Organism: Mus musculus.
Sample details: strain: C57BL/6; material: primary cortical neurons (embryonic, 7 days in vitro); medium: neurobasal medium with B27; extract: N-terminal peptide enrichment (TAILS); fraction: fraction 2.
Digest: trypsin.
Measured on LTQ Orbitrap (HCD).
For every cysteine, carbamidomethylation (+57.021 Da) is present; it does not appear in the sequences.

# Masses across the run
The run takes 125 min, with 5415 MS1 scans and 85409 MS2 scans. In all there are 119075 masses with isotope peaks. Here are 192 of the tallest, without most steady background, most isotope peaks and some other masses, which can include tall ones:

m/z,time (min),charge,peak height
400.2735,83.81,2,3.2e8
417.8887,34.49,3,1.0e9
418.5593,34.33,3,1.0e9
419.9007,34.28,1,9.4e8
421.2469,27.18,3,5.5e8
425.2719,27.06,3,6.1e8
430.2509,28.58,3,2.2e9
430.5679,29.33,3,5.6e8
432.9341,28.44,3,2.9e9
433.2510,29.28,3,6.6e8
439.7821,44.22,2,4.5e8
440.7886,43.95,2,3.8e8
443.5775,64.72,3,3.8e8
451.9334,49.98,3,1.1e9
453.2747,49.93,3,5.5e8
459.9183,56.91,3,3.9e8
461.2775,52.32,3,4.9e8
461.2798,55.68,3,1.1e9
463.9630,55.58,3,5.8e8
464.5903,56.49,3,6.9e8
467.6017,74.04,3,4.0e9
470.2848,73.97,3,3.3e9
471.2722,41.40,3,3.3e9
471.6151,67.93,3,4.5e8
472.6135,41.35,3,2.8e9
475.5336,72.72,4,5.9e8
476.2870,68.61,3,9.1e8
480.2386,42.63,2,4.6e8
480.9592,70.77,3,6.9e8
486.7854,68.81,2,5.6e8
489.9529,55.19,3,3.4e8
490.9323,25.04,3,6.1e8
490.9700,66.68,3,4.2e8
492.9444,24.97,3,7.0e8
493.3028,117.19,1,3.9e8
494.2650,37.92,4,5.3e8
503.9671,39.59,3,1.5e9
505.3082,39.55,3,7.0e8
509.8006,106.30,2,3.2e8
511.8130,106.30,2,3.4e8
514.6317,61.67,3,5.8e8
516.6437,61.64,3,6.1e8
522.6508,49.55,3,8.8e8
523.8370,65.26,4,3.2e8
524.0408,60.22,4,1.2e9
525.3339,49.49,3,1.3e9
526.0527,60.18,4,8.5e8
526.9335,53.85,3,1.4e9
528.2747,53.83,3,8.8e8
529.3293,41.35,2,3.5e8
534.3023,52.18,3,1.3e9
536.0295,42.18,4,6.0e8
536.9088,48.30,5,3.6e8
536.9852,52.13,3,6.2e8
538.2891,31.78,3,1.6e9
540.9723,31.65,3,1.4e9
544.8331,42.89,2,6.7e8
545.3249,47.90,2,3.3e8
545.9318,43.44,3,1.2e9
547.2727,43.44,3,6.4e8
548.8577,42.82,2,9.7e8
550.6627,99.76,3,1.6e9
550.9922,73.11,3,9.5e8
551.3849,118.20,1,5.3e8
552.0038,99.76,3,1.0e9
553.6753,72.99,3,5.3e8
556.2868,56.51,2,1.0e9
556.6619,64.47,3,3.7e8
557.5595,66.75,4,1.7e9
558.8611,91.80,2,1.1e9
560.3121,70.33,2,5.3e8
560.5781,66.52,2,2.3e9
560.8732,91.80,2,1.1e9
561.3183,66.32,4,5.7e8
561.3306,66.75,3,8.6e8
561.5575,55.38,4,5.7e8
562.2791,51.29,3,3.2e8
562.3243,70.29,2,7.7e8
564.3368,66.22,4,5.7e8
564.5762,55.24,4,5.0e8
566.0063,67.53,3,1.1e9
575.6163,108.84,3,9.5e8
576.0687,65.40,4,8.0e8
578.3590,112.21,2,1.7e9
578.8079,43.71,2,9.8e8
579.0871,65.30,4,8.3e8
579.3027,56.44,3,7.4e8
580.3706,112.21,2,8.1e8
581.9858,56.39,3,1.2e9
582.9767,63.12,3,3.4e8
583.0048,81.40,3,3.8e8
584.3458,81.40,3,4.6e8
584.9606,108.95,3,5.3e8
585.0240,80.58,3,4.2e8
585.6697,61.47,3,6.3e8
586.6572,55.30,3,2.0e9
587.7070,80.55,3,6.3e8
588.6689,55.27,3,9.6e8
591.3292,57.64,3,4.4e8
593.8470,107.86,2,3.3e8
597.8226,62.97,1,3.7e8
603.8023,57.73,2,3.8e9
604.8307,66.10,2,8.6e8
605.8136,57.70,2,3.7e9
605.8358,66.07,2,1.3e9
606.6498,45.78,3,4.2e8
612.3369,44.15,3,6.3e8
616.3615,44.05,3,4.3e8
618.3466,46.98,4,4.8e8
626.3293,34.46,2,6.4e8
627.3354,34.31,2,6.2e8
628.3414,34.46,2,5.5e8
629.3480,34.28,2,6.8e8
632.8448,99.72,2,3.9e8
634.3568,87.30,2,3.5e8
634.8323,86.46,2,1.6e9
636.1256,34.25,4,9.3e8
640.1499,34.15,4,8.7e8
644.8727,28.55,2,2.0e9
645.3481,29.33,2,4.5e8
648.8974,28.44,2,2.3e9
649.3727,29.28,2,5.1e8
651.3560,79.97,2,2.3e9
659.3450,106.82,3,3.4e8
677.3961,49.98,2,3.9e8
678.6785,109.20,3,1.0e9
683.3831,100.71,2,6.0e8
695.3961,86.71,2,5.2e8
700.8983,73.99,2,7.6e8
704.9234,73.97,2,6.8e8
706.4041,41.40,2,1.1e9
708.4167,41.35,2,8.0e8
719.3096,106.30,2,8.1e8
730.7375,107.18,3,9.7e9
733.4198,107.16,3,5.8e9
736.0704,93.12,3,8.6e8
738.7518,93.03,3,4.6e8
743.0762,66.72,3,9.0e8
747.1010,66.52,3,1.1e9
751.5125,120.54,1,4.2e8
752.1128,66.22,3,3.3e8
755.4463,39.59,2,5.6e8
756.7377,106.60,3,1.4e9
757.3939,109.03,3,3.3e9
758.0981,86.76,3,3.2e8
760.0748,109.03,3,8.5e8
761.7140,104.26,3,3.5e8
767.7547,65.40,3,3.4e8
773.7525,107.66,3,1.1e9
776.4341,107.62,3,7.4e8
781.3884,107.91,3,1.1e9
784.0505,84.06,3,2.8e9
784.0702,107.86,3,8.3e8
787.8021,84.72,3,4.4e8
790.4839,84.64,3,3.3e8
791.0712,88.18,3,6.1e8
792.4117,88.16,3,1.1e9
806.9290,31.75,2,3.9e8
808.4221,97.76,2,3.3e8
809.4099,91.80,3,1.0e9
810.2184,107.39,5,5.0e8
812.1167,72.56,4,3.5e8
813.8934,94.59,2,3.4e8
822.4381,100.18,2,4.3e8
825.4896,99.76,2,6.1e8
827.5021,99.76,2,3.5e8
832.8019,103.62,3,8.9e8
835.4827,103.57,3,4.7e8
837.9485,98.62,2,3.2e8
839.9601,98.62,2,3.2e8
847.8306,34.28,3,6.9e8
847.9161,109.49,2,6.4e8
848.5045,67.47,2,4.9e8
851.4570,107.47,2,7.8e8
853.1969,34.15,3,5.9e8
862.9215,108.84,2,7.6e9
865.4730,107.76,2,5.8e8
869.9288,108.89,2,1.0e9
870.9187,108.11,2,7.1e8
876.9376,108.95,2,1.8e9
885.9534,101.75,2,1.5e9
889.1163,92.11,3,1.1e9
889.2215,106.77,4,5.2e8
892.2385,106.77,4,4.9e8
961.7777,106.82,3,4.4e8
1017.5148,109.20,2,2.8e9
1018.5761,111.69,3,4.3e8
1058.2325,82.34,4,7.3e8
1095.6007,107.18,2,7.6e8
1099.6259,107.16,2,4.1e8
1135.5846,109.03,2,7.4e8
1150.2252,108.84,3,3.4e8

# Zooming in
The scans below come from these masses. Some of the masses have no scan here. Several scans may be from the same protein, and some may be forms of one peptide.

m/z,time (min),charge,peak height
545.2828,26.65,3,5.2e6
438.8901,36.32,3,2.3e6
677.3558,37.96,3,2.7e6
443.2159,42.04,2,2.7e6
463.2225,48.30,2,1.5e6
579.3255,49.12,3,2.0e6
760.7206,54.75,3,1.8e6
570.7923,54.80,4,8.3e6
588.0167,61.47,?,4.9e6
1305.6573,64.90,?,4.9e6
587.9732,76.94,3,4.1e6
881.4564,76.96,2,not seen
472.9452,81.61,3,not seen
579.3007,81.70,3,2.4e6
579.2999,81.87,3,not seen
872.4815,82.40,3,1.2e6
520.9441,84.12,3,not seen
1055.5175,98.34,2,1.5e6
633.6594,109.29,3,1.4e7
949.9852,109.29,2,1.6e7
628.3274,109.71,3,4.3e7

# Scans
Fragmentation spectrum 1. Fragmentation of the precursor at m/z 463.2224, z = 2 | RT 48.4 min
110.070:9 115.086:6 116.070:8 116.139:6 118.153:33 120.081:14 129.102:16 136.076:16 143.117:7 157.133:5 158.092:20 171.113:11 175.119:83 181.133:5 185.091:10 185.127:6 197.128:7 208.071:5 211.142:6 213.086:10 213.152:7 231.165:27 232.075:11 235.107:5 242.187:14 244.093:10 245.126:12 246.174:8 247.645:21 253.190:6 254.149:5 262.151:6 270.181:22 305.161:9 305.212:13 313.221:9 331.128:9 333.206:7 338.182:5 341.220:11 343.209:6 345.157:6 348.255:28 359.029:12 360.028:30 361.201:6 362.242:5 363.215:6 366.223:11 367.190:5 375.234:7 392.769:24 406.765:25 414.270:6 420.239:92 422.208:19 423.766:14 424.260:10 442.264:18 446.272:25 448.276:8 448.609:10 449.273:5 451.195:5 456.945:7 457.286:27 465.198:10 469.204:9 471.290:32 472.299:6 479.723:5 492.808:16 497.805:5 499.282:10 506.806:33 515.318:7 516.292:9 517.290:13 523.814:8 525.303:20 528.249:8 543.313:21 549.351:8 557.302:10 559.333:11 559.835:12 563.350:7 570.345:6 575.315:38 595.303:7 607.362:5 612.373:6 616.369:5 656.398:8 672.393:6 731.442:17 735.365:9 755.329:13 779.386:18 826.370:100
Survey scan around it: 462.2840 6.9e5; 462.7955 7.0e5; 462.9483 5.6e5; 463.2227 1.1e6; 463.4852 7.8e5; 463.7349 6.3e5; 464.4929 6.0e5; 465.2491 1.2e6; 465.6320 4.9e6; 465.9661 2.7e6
Fragment ions: imm(F) (120.081), a2+ (143.117), y1-NH3+ (158.092), b2+ (171.113), y1+ (175.119), y2-NH3+ (305.161), y4+ (595.303), y5+ (755.329), y6+ (826.370)
Peptide: (me2)-AACLCFR
Reliability: probable

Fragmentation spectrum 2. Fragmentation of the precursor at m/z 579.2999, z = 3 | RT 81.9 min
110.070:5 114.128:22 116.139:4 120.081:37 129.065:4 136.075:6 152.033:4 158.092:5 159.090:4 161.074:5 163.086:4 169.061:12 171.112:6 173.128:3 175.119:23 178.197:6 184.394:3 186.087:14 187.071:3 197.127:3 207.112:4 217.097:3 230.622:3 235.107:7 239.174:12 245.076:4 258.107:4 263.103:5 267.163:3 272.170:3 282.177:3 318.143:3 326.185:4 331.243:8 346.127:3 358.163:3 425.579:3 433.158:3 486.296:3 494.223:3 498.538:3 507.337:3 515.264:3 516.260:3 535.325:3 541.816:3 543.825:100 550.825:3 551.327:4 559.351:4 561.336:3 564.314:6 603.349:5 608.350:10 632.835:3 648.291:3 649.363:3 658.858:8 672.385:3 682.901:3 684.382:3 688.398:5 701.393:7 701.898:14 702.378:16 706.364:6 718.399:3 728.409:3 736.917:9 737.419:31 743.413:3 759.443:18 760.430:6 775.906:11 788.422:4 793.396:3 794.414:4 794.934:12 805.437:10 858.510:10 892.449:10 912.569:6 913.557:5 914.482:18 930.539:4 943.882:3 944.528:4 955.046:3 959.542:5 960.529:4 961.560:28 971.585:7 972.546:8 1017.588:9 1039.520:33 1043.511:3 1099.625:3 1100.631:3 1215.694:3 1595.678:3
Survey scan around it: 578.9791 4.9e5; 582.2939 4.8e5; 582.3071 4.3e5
Fragment ions: imm(F) (120.081), a2+ (158.092), b2-NH3+ (169.061), y1+ (175.119), b2+ (186.087), y2+ (331.243), internal-TDE (346.127), internal-DEL (358.163), internal-STDE (433.158), y8++ (486.296), y9-H2O++ (541.816), y9++ (550.825), y9++ 13C (551.327), y4+ (559.351), y11++ (658.858), y5+ (688.398), y12++ (702.378), y6+ (759.443), y13++ (775.906), y7+ (858.510), y8+ (971.585), y9+ (1100.631)
Peptide: GQFSTDELVAEVEK(me2)R
Reliability: probable

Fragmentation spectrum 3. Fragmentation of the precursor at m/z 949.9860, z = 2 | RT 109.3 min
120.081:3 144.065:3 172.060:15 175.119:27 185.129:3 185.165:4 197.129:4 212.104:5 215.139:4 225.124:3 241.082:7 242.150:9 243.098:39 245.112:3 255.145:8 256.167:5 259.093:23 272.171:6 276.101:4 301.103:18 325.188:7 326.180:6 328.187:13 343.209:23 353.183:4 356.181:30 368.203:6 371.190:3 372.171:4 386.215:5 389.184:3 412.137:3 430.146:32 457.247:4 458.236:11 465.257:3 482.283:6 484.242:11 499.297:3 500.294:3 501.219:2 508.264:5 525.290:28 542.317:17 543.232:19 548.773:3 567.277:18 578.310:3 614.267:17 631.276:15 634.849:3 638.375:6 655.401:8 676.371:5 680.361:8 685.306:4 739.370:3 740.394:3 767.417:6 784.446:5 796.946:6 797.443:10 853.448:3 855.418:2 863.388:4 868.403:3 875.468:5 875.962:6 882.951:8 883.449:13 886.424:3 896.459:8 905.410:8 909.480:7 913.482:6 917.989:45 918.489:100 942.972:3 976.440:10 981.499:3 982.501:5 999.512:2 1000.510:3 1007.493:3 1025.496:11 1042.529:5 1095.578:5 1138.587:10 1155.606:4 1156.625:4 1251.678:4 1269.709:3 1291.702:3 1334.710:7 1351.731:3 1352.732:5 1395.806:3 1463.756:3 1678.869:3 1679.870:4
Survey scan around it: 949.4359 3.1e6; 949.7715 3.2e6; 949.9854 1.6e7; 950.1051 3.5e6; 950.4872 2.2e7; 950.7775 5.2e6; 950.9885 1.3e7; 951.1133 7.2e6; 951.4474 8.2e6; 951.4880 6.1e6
Fragment ions: y1+ (175.119), internal-PGG (212.104), b2+ (243.098), internal-IPGG (325.188), a3+ (328.187), internal-ELQ-H2O (353.183), b3+ (356.181), internal-PGGR (368.203), internal-ELQ (371.190), internal-LQM(ox) (389.184), y8++ (457.247), b4+ (484.242), internal-LEEE (501.219), y5-NH3+ (525.290), y5+ (542.317), b5-CH4SO+ (567.277), y10++ (578.310), b5+ (631.276), y11++ (634.849), y6-NH3+ (638.375), y6+ (655.401), b6-CH4SO+ (680.361), y7-NH3+ (767.417), y7+ (784.446), y8-NH3+ (896.459), y8+ (913.482), precursor-CH4SO++ (917.989), y9-NH3+ (1025.496), y9+ (1042.529), y10-NH3+ (1138.587), y10+ (1155.606), y11-NH3+ (1251.678), y12-CH4SO+ (1351.731), y12-CH4SO+ 13C (1352.732)
Peptide: (ac)-AELQM(ox)LLEEEIPGGRR
Reliability: confident

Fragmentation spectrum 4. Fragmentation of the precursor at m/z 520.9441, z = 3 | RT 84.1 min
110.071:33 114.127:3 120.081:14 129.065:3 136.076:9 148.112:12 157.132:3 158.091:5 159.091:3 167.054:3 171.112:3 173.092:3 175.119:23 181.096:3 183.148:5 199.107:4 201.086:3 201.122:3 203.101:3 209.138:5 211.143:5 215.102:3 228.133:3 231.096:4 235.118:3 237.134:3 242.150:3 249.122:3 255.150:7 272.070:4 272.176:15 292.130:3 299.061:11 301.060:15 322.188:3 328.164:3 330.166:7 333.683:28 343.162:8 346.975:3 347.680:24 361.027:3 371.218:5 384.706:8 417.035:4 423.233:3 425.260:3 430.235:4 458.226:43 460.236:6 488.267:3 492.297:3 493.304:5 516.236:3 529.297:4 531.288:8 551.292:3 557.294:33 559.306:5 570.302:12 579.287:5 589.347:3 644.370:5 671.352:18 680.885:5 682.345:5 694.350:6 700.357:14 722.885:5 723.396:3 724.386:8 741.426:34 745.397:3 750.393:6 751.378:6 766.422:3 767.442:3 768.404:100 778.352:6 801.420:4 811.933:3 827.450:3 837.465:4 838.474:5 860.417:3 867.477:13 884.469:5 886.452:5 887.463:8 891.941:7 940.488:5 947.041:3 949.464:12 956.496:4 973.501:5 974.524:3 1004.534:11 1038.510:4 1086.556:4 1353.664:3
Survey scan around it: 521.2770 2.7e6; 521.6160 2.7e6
Fragment ions: imm(H) (110.071), imm(F) (120.081), y1-NH3+ (158.091), internal-PT-CO (171.112), y1+ (175.119), internal-PT-H2O (181.096), internal-PT (199.107), a2+ (203.101), internal-VH-CO (209.138), internal-DV (215.102), internal-VQ (228.133), b2+ (231.096), internal-VH (237.134), internal-TF (249.122), y2+ (322.188), b3+ (330.166), internal-DVQ (343.162), b6++ (347.680), y6++ (384.706), y3+ (423.233), b4+ (458.226), a5+ (529.297), b5+ (557.294), y4+ (570.302), y5+ (671.352), b6+ (694.350), y6-H2O+ (750.393), y6-NH3+ (751.378), y6+ (768.404), y7+ (867.477), b9-H2O+ (973.501), y8+ (1004.534)
Peptide: (me2)-SDVQVHVPTFTFR
Reliability: probable

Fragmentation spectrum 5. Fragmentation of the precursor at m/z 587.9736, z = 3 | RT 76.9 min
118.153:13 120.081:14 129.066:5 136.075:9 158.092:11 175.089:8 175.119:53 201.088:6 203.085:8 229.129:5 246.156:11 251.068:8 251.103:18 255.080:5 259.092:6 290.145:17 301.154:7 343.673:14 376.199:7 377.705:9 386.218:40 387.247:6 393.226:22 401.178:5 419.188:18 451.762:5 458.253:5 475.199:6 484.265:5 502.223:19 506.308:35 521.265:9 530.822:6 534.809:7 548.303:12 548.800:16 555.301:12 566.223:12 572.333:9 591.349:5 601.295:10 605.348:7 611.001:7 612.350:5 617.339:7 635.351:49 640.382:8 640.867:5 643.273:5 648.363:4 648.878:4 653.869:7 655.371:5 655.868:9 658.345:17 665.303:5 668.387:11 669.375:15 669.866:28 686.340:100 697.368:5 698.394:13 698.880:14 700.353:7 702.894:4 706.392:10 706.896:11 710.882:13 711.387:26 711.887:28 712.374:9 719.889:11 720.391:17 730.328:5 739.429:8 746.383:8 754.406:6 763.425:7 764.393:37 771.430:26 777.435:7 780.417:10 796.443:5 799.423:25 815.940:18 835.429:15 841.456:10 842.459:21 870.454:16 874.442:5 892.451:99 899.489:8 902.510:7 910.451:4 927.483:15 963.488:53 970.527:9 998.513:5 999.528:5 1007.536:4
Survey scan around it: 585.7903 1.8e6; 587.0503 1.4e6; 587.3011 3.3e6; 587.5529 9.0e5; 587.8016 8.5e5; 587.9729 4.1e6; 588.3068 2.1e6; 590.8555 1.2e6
Fragment ions: imm(F) (120.081), internal-AG (129.066), y1-NH3+ (158.092), a2+ (175.089), y1+ (175.119), internal-AE (201.088), b2+ (203.085), y2-NH3+ (229.129), y2+ (246.156), internal-EE (259.092), b6++ (343.673), y3-NH3+ (376.199), y3+ (393.226), b4+ (458.253), internal-VRNN (484.265), y4+ (506.308), y5-H2O+ (617.339), y5+ (635.351), a6+ (658.345), b6+ (686.340), y6-H2O+ (746.383), y6+ (764.393), a7+ (771.430), y14++ (780.417), b7+ (799.423), y15++ (815.940), y7+ (835.429), b8+ (870.454), y8-H2O+ (874.442), y8+ (892.451), a9+ (899.489), b9-NH3+ (910.451), b9+ (927.483), y9+ (963.488), a10+ (970.527), b10+ (998.513)
Peptide: MAVRNNLAGAEELFAR
Reliability: confident

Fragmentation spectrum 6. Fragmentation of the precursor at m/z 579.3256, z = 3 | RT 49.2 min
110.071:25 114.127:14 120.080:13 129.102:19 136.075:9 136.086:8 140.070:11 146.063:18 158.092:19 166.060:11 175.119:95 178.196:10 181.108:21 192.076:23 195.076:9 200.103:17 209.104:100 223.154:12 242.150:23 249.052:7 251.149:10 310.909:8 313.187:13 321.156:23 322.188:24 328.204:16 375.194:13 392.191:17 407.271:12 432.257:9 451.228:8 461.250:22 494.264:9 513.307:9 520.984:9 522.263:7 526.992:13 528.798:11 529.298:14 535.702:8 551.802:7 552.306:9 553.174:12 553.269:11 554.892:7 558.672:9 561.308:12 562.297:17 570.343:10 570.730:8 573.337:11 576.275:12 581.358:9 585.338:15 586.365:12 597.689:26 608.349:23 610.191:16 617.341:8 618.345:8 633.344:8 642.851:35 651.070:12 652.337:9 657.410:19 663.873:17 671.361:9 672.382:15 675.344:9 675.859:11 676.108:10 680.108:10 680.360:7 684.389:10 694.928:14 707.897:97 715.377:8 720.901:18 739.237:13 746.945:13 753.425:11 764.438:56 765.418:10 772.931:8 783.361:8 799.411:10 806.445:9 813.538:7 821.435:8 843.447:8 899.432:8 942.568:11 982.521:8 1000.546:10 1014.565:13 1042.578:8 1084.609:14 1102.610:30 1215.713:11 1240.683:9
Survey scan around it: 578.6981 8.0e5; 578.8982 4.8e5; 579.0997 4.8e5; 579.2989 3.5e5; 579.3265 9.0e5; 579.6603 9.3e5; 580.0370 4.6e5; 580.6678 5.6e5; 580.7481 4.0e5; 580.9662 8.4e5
Fragment ions: imm(H) (110.071), y1-NH3+ (158.092), y1+ (175.119), a2+ (181.108), internal-AQ (200.103), b2+ (209.104), internal-HI-CO (223.154), internal-QL (242.150), internal-HI (251.149), internal-IAQ (313.187), b3+ (322.188), y7++ (407.271), y9++ (551.802), y9++ 13C (552.306), y5+ (586.365), y10++ (608.349), b6-NH3+ (617.341), b12-NH3++ (652.337), y6+ (657.410), y11-NH3++ (663.873), y11++ (672.382), y12++ (707.897), y13++ (764.438), b14-NH3++ (772.931), y7+ (813.538), y8+ (942.568), y9-H2O+ (1084.609), y9+ (1102.610)
Peptide: AHIAQLCEK(me2)AGLLQR
Reliability: probable

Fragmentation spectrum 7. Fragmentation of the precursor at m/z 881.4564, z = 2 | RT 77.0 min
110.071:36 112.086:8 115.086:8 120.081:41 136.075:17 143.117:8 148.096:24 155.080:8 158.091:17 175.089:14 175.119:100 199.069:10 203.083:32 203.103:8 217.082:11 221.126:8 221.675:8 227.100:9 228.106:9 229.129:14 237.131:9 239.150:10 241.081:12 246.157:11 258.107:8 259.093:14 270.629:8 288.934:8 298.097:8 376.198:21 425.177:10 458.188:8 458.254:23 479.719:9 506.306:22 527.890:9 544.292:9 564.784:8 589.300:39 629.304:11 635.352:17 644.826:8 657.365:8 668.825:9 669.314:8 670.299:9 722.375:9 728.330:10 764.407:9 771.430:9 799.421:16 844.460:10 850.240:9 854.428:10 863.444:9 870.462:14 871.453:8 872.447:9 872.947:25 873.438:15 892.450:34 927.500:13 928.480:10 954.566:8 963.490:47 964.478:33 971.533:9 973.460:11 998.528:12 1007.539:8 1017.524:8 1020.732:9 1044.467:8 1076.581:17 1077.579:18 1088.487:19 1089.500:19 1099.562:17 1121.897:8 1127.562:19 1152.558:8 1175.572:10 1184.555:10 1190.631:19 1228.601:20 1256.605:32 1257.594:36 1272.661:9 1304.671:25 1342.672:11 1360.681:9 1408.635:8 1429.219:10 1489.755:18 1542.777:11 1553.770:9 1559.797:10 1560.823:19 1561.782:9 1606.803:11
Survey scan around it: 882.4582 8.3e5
Same neutral mass as scan 5, in a different charge state and at about the same time. Shared peaks include scan 5's b10+, y1+, y2+, y4+, y5+, y6+, y8+ and y9+.
Fragment ions: imm(R-NH3) (112.086), imm(F) (120.081), y1-NH3+ (158.091), a2+ (175.089), y1+ (175.119), b2+ (203.083), y2-NH3+ (229.129), internal-EE-H2O (241.081), y2+ (246.157), internal-GAE (258.107), internal-EE (259.093), y3-NH3+ (376.198), b4+ (458.254), y4+ (506.306), y5+ (635.352), b6-NH3+ (669.314), y13-NH3++ (722.375), y6+ (764.407), a7+ (771.430), b7+ (799.421), b8+ (870.462), precursor-H2O++ (872.447), precursor-NH3++ (872.947), y8+ (892.450), b9+ (927.500), y9+ (963.490), b10+ (998.528), y10+ (1076.581), y10+ 13C (1077.579), a11+ (1099.562), b11+ (1127.562), y11+ (1190.631), b12+ (1256.605), y12+ (1304.671), y14-NH3+ (1542.777)
Peptide: MAVRNNLAGAEELFAR
Reliability: confident

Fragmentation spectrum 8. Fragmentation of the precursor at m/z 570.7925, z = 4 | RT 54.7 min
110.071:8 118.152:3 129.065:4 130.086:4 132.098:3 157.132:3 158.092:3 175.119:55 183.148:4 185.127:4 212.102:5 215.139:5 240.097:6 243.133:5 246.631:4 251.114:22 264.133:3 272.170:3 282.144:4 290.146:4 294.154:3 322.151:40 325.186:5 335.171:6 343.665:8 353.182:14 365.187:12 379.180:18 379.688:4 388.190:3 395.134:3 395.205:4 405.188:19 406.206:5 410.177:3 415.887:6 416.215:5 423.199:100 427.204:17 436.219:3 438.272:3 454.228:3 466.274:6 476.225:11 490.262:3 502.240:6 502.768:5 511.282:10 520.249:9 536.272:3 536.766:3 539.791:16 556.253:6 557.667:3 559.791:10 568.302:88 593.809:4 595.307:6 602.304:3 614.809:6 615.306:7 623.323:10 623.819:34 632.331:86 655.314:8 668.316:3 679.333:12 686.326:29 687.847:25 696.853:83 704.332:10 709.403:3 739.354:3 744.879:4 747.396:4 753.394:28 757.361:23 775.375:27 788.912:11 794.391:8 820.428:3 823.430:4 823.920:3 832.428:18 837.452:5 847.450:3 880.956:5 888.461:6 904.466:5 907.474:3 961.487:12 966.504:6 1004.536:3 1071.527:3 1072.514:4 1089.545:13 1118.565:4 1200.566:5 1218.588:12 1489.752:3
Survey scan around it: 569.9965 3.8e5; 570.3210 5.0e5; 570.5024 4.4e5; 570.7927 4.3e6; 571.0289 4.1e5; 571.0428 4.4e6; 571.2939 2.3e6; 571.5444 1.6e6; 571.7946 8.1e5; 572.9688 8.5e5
Fragment ions: imm(H) (110.071), internal-AL-CO (157.132), y1-NH3+ (158.092), y1+ (175.119), internal-AL (185.127), b4++ (212.102), internal-LE-CO (215.139), internal-LE (243.133), b2+ (251.114), internal-PPS-H2O (264.133), internal-PPS (282.144), y2+ (290.146), a3+ (294.154), b3+ (322.151), internal-GGPI (325.186), b7-H2O++ (343.665), internal-PPSA (353.182), b8++ (388.190), a4+ (395.205), b4-H2O+ (405.188), y3-NH3+ (410.177), b4+ (423.199), y3+ (427.204), b5-H2O+ (502.240), y8-NH3++ (502.768), y8++ (511.282), b5+ (520.249), y9++ (539.791), y10-NH3++ (559.791), y10++ (568.302), internal-PPSALE (595.307), y11-H2O++ (623.323), y11-NH3++ (623.819), y11++ (632.331), y5+ (655.314), b7-H2O+ (686.326), y12-H2O++ (687.847), y12++ (696.853), b7+ (704.332), y13-NH3++ (744.879), y13++ (753.394), b8-H2O+ (757.361), b8+ (775.375), y14++ (788.912), y6-NH3+ (794.391), y15-H2O++ (823.430), y15-NH3++ (823.920), y15++ (832.428), y16++ (880.956), b9+ (888.461), y7-NH3+ (907.474), y8-NH3+ (1004.536), y10-NH3+ (1118.565)
Peptide: (ac)-AHATPPSALEQGGPIRVEHDR
Reliability: confident

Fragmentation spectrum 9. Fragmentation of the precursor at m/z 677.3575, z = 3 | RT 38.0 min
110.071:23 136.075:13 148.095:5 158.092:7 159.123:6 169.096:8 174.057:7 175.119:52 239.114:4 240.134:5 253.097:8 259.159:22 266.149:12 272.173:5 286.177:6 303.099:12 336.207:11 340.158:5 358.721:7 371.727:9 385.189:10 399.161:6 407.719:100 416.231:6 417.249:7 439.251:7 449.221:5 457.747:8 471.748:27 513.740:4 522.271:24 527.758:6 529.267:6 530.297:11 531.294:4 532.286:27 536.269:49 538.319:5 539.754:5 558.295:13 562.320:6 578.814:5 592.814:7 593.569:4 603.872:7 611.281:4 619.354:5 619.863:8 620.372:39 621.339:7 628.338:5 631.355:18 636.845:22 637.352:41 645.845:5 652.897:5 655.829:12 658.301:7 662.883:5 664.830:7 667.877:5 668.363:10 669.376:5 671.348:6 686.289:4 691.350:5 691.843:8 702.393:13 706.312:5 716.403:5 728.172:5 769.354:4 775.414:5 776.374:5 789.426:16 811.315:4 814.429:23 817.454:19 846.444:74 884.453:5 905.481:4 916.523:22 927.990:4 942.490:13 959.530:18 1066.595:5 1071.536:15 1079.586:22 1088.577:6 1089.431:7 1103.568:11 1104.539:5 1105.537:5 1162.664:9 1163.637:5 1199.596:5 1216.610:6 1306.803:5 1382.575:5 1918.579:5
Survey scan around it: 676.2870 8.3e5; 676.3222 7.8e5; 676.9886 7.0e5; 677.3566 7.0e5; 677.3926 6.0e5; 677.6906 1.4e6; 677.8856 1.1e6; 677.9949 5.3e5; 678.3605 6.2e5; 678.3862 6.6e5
Fragment ions: y1-NH3+ (158.092), y1+ (175.119), b2+ (286.177), b7++ (407.719), b8++ (471.748), b9-NH3++ (527.758), y5+ (532.286), b9++ (536.269), b10++ (592.814), y6+ (631.355), b12-H2O++ (655.829), b12++ (664.830), precursor-H2O+++ (671.348), b13-H2O++ (691.350), b13-NH3++ (691.843), y7+ (702.393), y8+ (789.426), b7+ (814.429), y9+ (846.444), b8+ (942.490), y10+ (959.530), b9+ (1071.536), y11+ (1088.577), y12-NH3+ (1199.596)
Peptide: K(me2)EEK(me2)GADQEIGSAVSAAQR
Reliability: likely
Close rivals: (me2)-KEEK(me2)GADQEIGSAVSAAQR (unlikely)

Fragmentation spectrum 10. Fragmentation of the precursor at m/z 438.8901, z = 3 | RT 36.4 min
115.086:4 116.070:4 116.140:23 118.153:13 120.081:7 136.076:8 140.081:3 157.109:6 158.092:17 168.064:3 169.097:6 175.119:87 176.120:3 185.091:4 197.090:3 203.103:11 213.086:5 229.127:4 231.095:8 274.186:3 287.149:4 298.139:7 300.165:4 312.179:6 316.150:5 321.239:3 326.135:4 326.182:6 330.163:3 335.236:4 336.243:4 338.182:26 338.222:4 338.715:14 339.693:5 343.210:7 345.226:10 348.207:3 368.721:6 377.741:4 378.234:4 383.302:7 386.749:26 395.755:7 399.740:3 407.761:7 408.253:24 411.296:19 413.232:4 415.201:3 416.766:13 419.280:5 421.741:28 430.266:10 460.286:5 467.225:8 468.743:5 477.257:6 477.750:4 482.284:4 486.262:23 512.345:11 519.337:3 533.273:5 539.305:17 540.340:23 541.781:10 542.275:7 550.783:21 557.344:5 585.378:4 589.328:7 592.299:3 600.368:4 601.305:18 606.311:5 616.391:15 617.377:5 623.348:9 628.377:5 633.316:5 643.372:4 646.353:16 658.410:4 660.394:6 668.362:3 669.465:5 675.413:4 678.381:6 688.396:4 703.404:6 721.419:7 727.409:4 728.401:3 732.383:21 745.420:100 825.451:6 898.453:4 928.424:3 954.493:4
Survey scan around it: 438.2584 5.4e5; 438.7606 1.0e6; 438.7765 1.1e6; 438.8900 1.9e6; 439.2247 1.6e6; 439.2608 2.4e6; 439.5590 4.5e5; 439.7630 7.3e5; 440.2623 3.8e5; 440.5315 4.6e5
Fragment ions: imm(F) (120.081), y1-H2O+ (157.109), y1-NH3+ (158.092), y1+ (175.119), y1+ 13C (176.120), b2-H2O+ (197.090), y2+ (274.186), a3+ (316.150), b3-H2O+ (326.135), y6-NH3++ (339.693), y3+ (345.226), y6++ (348.207), y7-NH3++ (413.232), y7++ (421.741), y8-H2O++ (477.257), y8-NH3++ (477.750), y4+ (482.284), y8++ (486.262), y5+ (539.305), y9-H2O++ (541.781), y9-NH3++ (542.275), y9++ (550.783), y10-H2O++ (592.299), y10++ (601.305), y6-NH3+ (678.381), y7-NH3+ (825.451), y8-NH3+ (954.493)
Peptide: (ac)-ATEEFRGHAVR
Reliability: confident

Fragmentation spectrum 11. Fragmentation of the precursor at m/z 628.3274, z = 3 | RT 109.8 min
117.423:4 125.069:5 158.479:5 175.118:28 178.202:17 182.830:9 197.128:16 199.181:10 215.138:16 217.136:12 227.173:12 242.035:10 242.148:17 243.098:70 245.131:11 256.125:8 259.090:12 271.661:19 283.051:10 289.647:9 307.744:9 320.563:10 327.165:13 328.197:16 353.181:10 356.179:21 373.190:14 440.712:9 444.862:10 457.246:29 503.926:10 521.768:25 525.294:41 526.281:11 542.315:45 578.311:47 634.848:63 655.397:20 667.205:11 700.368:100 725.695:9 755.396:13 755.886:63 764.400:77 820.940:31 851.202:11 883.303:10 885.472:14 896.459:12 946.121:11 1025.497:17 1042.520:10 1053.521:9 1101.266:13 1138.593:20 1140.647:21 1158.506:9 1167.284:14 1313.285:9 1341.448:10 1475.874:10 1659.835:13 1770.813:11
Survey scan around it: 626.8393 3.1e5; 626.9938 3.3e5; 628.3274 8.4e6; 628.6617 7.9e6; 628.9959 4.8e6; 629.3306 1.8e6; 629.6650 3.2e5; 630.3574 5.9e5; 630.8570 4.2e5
Relative to scan 3, the neutral mass is about 16.00 Da lighter. Recurring here: that scan's b3+, y1+, y5+, y6+, y8++, y9+, y10++ and y11++.
Fragment ions: y1+ (175.118), internal-LL-CO (199.181), internal-ML-CO (217.136), internal-LL (227.173), internal-LQ (242.148), b2+ (243.098), internal-ML (245.131), internal-EE (259.090), y5++ (271.661), y6++ (328.197), b3+ (356.179), internal-LQM (373.190), y8++ (457.246), y9++ (521.768), y5-NH3+ (525.294), y5+ (542.315), y10++ (578.311), y11++ (634.848), y6+ (655.397), y12++ (700.368), y13-H2O++ (755.396), y13-NH3++ (755.886), y13++ (764.400), y14++ (820.940), y15++ (885.472), y8-NH3+ (896.459), y9-NH3+ (1025.497), y9+ (1042.520), y10-NH3+ (1138.593)
Peptide: (ac)-AELQMLLEEEIPGGRR
Reliability: confident

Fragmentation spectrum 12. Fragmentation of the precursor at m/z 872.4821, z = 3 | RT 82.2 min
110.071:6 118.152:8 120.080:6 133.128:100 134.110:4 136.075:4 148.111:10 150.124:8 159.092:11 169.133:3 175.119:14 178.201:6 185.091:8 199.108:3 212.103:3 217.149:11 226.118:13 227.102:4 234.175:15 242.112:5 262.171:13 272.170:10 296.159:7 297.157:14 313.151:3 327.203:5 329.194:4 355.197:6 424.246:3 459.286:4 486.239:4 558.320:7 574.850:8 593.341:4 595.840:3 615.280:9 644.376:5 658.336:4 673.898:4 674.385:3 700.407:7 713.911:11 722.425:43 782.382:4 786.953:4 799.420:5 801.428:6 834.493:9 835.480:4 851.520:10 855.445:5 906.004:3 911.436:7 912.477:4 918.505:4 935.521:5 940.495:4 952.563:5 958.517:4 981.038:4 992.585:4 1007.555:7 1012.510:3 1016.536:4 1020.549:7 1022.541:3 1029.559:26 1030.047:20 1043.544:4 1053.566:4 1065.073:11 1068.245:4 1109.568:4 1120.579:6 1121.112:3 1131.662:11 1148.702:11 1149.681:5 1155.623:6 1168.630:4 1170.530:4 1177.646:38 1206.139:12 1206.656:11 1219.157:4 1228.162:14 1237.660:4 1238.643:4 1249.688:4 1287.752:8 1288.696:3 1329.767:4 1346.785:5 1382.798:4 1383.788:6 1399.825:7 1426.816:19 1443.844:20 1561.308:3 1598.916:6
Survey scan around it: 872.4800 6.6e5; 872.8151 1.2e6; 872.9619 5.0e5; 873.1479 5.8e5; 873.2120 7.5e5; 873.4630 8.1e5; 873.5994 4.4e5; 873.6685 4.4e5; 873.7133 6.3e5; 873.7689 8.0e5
Fragment ions: a1+ (133.128), y1+ (175.119), internal-PS (185.091), internal-TP (199.108), internal-PQ (226.118), internal-EP (227.102), a2+ (234.175), internal-PSG (242.112), b2+ (262.171), y2+ (272.170), internal-PPT (296.159), internal-PQA (297.157), internal-APSG (313.151), internal-VVQ (327.203), internal-PSGL (355.197), internal-PSGLM (486.239), b5+ (558.320), y10++ (574.850), internal-PSGLME (615.280), y12++ (673.898), y13-NH3++ (713.911), y13++ (722.425), y14++ (786.953), b8+ (799.420), y7-NH3+ (834.493), y7+ (851.520), y8+ (952.563), y18++ (981.038), y19-H2O++ (1020.549), y19++ (1029.559), b10+ (1043.544), y20++ (1065.073), y21-NH3++ (1120.579), y10-NH3+ (1131.662), y10+ (1148.702), y22-H2O++ (1168.630), y22++ (1177.646), y23-H2O++ (1219.157), y23++ (1228.162), y12-NH3+ (1329.767), y12+ (1346.785), y13-NH3+ (1426.816), y13+ (1443.844)
Peptide: (me2+4)-QTPQAPSGLMEPPTPVTPVVQRPR
Reliability: probable

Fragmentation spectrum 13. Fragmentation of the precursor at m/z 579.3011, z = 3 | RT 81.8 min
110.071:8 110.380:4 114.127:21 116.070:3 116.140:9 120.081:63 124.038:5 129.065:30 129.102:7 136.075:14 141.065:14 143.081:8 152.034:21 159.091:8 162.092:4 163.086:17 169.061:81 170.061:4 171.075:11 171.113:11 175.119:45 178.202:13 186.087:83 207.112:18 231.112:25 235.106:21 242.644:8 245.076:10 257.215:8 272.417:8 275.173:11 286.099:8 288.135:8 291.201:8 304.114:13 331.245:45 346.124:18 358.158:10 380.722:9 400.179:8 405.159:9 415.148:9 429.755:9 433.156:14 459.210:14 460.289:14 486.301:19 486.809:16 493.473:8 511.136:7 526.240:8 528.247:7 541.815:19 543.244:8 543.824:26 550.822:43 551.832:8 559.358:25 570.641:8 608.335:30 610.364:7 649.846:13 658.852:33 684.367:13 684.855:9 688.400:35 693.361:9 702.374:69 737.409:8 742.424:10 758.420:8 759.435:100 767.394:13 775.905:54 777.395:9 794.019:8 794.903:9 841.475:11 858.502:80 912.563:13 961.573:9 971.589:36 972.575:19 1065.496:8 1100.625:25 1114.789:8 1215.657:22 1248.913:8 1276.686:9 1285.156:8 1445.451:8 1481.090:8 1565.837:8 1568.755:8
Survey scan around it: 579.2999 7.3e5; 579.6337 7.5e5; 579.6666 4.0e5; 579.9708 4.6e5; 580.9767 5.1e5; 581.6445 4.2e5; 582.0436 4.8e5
The same precursor as scan 2 and at about the same time. Shared peaks include that scan's y7+, y8+, y8++, y9+, y9++, y11++, y12++ and y13++.
Fragment ions: imm(F) (120.081), b2-NH3+ (169.061), internal-VA (171.113), y1+ (175.119), b2+ (186.087), internal-FS-CO (207.112), internal-FS (235.106), internal-DE (245.076), internal-STD (304.114), y2+ (331.245), internal-TDE (346.124), internal-DEL (358.158), y7++ (429.755), internal-STDE (433.156), internal-TDEL (459.210), y3+ (460.289), y8++ (486.301), y9-H2O++ (541.815), y9++ (550.822), y4+ (559.358), y10++ (608.335), y11-H2O++ (649.846), y11++ (658.852), y5+ (688.400), y12-H2O++ (693.361), y12++ (702.374), y6+ (759.435), y13-NH3++ (767.394), y13++ (775.905), y7-NH3+ (841.475), y7+ (858.502), y8+ (971.589), y9+ (1100.625), y10+ (1215.657)
Peptide: GQFSTDELVAEVEK(me2)R
Reliability: probable

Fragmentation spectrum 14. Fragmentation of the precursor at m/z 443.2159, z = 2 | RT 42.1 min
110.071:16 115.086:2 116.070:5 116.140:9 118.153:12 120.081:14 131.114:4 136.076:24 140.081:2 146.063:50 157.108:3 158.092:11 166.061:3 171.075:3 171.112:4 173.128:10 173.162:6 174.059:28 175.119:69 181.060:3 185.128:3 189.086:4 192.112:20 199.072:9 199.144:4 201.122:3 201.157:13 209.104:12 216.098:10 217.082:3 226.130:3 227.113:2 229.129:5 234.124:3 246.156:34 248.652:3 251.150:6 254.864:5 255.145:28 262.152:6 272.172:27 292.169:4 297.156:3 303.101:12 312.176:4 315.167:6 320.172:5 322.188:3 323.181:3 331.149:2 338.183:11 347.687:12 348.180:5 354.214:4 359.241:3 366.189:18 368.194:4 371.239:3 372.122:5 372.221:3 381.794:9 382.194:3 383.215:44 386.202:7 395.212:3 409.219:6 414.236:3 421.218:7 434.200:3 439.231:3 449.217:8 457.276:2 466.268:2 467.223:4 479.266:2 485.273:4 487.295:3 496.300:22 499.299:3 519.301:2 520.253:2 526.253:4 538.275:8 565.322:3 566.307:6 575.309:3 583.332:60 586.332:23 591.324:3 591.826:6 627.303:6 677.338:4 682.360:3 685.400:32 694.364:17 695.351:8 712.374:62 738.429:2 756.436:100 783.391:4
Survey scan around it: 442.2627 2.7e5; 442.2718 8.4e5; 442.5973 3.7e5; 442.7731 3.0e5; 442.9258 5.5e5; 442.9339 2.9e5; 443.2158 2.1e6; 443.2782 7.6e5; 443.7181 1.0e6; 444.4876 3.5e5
Fragment ions: imm(H) (110.071), a1+ (146.063), y1-H2O+ (157.108), y1-NH3+ (158.092), internal-SL-CO (173.128), b1+ (174.059), y1+ (175.119), internal-ES-CO (189.086), internal-ES-H2O (199.072), internal-SL (201.122), internal-HA (209.104), internal-ES (217.082), y2-NH3+ (229.129), y2+ (246.156), y4++ (248.652), internal-LH (251.150), y5++ (292.169), b2+ (303.101), internal-SLH-H2O (320.172), internal-LHA (322.188), internal-SLH (338.183), y6-H2O++ (347.687), y6-NH3++ (348.180), y3-NH3+ (366.189), b3-H2O+ (372.122), y3+ (383.215), internal-SLHA (409.219), internal-ESLH (467.223), y4+ (496.300), y5-H2O+ (565.322), y5-NH3+ (566.307), y5+ (583.332), y6-H2O+ (694.364), y6-NH3+ (695.351), y6+ (712.374)
Peptide: (ac)-MESLHAR
Reliability: confident

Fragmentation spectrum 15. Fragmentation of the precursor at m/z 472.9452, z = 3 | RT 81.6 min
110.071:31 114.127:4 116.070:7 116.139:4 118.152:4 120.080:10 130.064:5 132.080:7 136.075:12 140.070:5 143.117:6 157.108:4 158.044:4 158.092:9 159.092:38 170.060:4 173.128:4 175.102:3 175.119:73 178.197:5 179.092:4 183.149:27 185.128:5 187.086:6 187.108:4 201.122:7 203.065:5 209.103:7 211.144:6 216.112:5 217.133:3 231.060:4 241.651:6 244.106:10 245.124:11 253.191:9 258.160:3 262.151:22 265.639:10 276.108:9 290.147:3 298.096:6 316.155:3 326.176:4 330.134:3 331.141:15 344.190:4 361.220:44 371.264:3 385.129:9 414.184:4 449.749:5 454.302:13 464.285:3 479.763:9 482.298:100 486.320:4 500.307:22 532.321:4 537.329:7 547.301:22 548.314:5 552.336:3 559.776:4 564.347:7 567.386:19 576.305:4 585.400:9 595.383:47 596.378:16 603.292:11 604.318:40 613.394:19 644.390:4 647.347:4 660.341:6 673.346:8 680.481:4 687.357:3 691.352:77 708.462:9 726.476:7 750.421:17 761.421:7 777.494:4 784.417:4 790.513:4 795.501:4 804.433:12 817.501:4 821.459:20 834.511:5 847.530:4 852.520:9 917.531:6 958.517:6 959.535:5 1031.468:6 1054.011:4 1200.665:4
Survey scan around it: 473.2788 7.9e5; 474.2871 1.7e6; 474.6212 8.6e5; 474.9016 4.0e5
Fragment ions: y1-H2O+ (157.108), y1-NH3+ (158.092), imm(W) (159.092), internal-IS-CO (173.128), y1+ (175.119), internal-VS (187.108), internal-IS (201.122), internal-GW-CO (216.112), b4-H2O++ (241.651), internal-GW (244.106), y2-NH3+ (245.124), y2+ (262.151), y4-NH3++ (265.639), b3-H2O+ (326.176), internal-SGW (331.141), y3-NH3+ (344.190), y3+ (361.220), internal-TLK(me2) (371.264), b4-H2O+ (482.298), b4+ (500.307), y9++ (537.329), y4+ (547.301), a5+ (585.400), b5-H2O+ (595.383), y5+ (604.318), b5+ (613.394), y11++ (644.390), y6-H2O+ (673.346), y6+ (691.352), b6-H2O+ (708.462), b6+ (726.476), b7-H2O+ (795.501), y7+ (804.433), b8-H2O+ (852.520), y8+ (917.531)
Peptide: ETLK(me2)LISGWVSR
Reliability: probable

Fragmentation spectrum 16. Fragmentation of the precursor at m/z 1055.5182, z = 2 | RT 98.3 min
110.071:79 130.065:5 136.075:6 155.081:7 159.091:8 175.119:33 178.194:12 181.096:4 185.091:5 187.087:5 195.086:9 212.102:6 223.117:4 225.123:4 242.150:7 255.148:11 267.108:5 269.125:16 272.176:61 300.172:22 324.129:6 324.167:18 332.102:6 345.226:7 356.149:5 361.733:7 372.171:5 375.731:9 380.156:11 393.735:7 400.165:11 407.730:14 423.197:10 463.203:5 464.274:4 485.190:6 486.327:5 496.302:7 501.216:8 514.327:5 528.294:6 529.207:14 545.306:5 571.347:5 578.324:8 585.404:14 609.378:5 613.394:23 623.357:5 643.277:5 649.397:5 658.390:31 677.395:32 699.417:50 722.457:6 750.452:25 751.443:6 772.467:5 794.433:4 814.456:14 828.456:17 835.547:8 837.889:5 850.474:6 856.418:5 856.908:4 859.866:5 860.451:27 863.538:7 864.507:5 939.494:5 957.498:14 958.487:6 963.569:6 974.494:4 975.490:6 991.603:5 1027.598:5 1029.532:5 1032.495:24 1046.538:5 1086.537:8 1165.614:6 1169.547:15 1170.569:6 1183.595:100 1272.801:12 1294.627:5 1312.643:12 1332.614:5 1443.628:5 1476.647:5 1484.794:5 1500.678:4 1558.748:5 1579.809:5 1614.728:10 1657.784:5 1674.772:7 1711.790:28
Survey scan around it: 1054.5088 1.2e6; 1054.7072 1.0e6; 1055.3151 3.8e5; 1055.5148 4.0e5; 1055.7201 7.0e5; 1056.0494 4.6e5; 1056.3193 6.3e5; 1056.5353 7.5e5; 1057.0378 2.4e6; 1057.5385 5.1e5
Fragment ions: imm(W) (159.091), y1+ (175.119), internal-PGG (212.102), internal-VAA (242.150), internal-PGGG (269.125), a2+ (272.176), b2+ (300.172), y3+ (345.226), internal-PGGGM (400.165), internal-EPEE (485.190), b4+ (496.302), internal-PGGGME (529.207), y7+ (699.417), y8+ (828.456), y17++ (856.418), y9-H2O+ (939.494), y9+ (957.498), y10+ (1086.537), y11+ (1183.595), y12-H2O+ (1294.627), y12+ (1312.643), y14+ (1500.678), y16+ (1614.728), y17+ (1711.790)
Peptide: WIVPGGGMEPEEEPSVAAVR
Reliability: confident

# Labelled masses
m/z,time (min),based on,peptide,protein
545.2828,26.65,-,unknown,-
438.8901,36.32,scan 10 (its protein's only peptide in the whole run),(ac)-ATEEFRGHAVR,Fam219b (rests on one peptide)
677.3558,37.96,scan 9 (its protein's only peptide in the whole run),K(me2)EEK(me2)GADQEIGSAVSAAQR (site uncertain),Eif2b4 (rests on one peptide)
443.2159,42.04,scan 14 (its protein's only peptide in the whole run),(ac)-MESLHAR,Kif2c (or a close relative) (rests on one peptide)
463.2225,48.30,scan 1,(me2)-AACLCFR,Nudt3 (or a close relative)
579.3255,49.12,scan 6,AHIAQLCEK(me2)AGLLQR,Cltc
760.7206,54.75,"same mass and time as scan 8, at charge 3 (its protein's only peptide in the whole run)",(ac)-AHATPPSALEQGGPIRVEHDR,Natd1 (rests on one peptide)
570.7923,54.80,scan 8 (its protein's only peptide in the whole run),(ac)-AHATPPSALEQGGPIRVEHDR,Natd1 (rests on one peptide)
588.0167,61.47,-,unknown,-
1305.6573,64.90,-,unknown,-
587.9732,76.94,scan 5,MAVRNNLAGAEELFAR,Cltc
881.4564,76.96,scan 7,MAVRNNLAGAEELFAR,Cltc
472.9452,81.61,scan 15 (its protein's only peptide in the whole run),ETLK(me2)LISGWVSR,Xpo1 (rests on one peptide)
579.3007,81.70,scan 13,GQFSTDELVAEVEK(me2)R,Cltc
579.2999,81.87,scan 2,GQFSTDELVAEVEK(me2)R,Cltc
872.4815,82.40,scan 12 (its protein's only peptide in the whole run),(me2+4)-QTPQAPSGLMEPPTPVTPVVQRPR,Syn3 (rests on one peptide)
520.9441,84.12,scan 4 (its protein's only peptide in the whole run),(me2)-SDVQVHVPTFTFR,Prkra (rests on one peptide)
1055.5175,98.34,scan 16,WIVPGGGMEPEEEPSVAAVR,Nudt3
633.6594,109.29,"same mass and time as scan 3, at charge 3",(ac)-AELQM(ox)LLEEEIPGGRR,Abi2
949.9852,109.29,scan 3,(ac)-AELQM(ox)LLEEEIPGGRR,Abi2
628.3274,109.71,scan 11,(ac)-AELQMLLEEEIPGGRR,Abi2

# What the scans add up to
- Scans 1 and 16: 2 peptides of Diphosphoinositol polyphosphate phosphohydrolase 1 (Nudt3, Q9JI46). These scans cover residues 21-27 and 46-65 of its 168 residues. 1 of the peptides could also come from a close relative.
- Scans 2, 5, 6, 7 and 13: 3 peptides of Clathrin heavy chain 1 (Cltc, Q68FD5). These scans cover residues 351-366, 611-625 and 838-852 of its 1675 residues.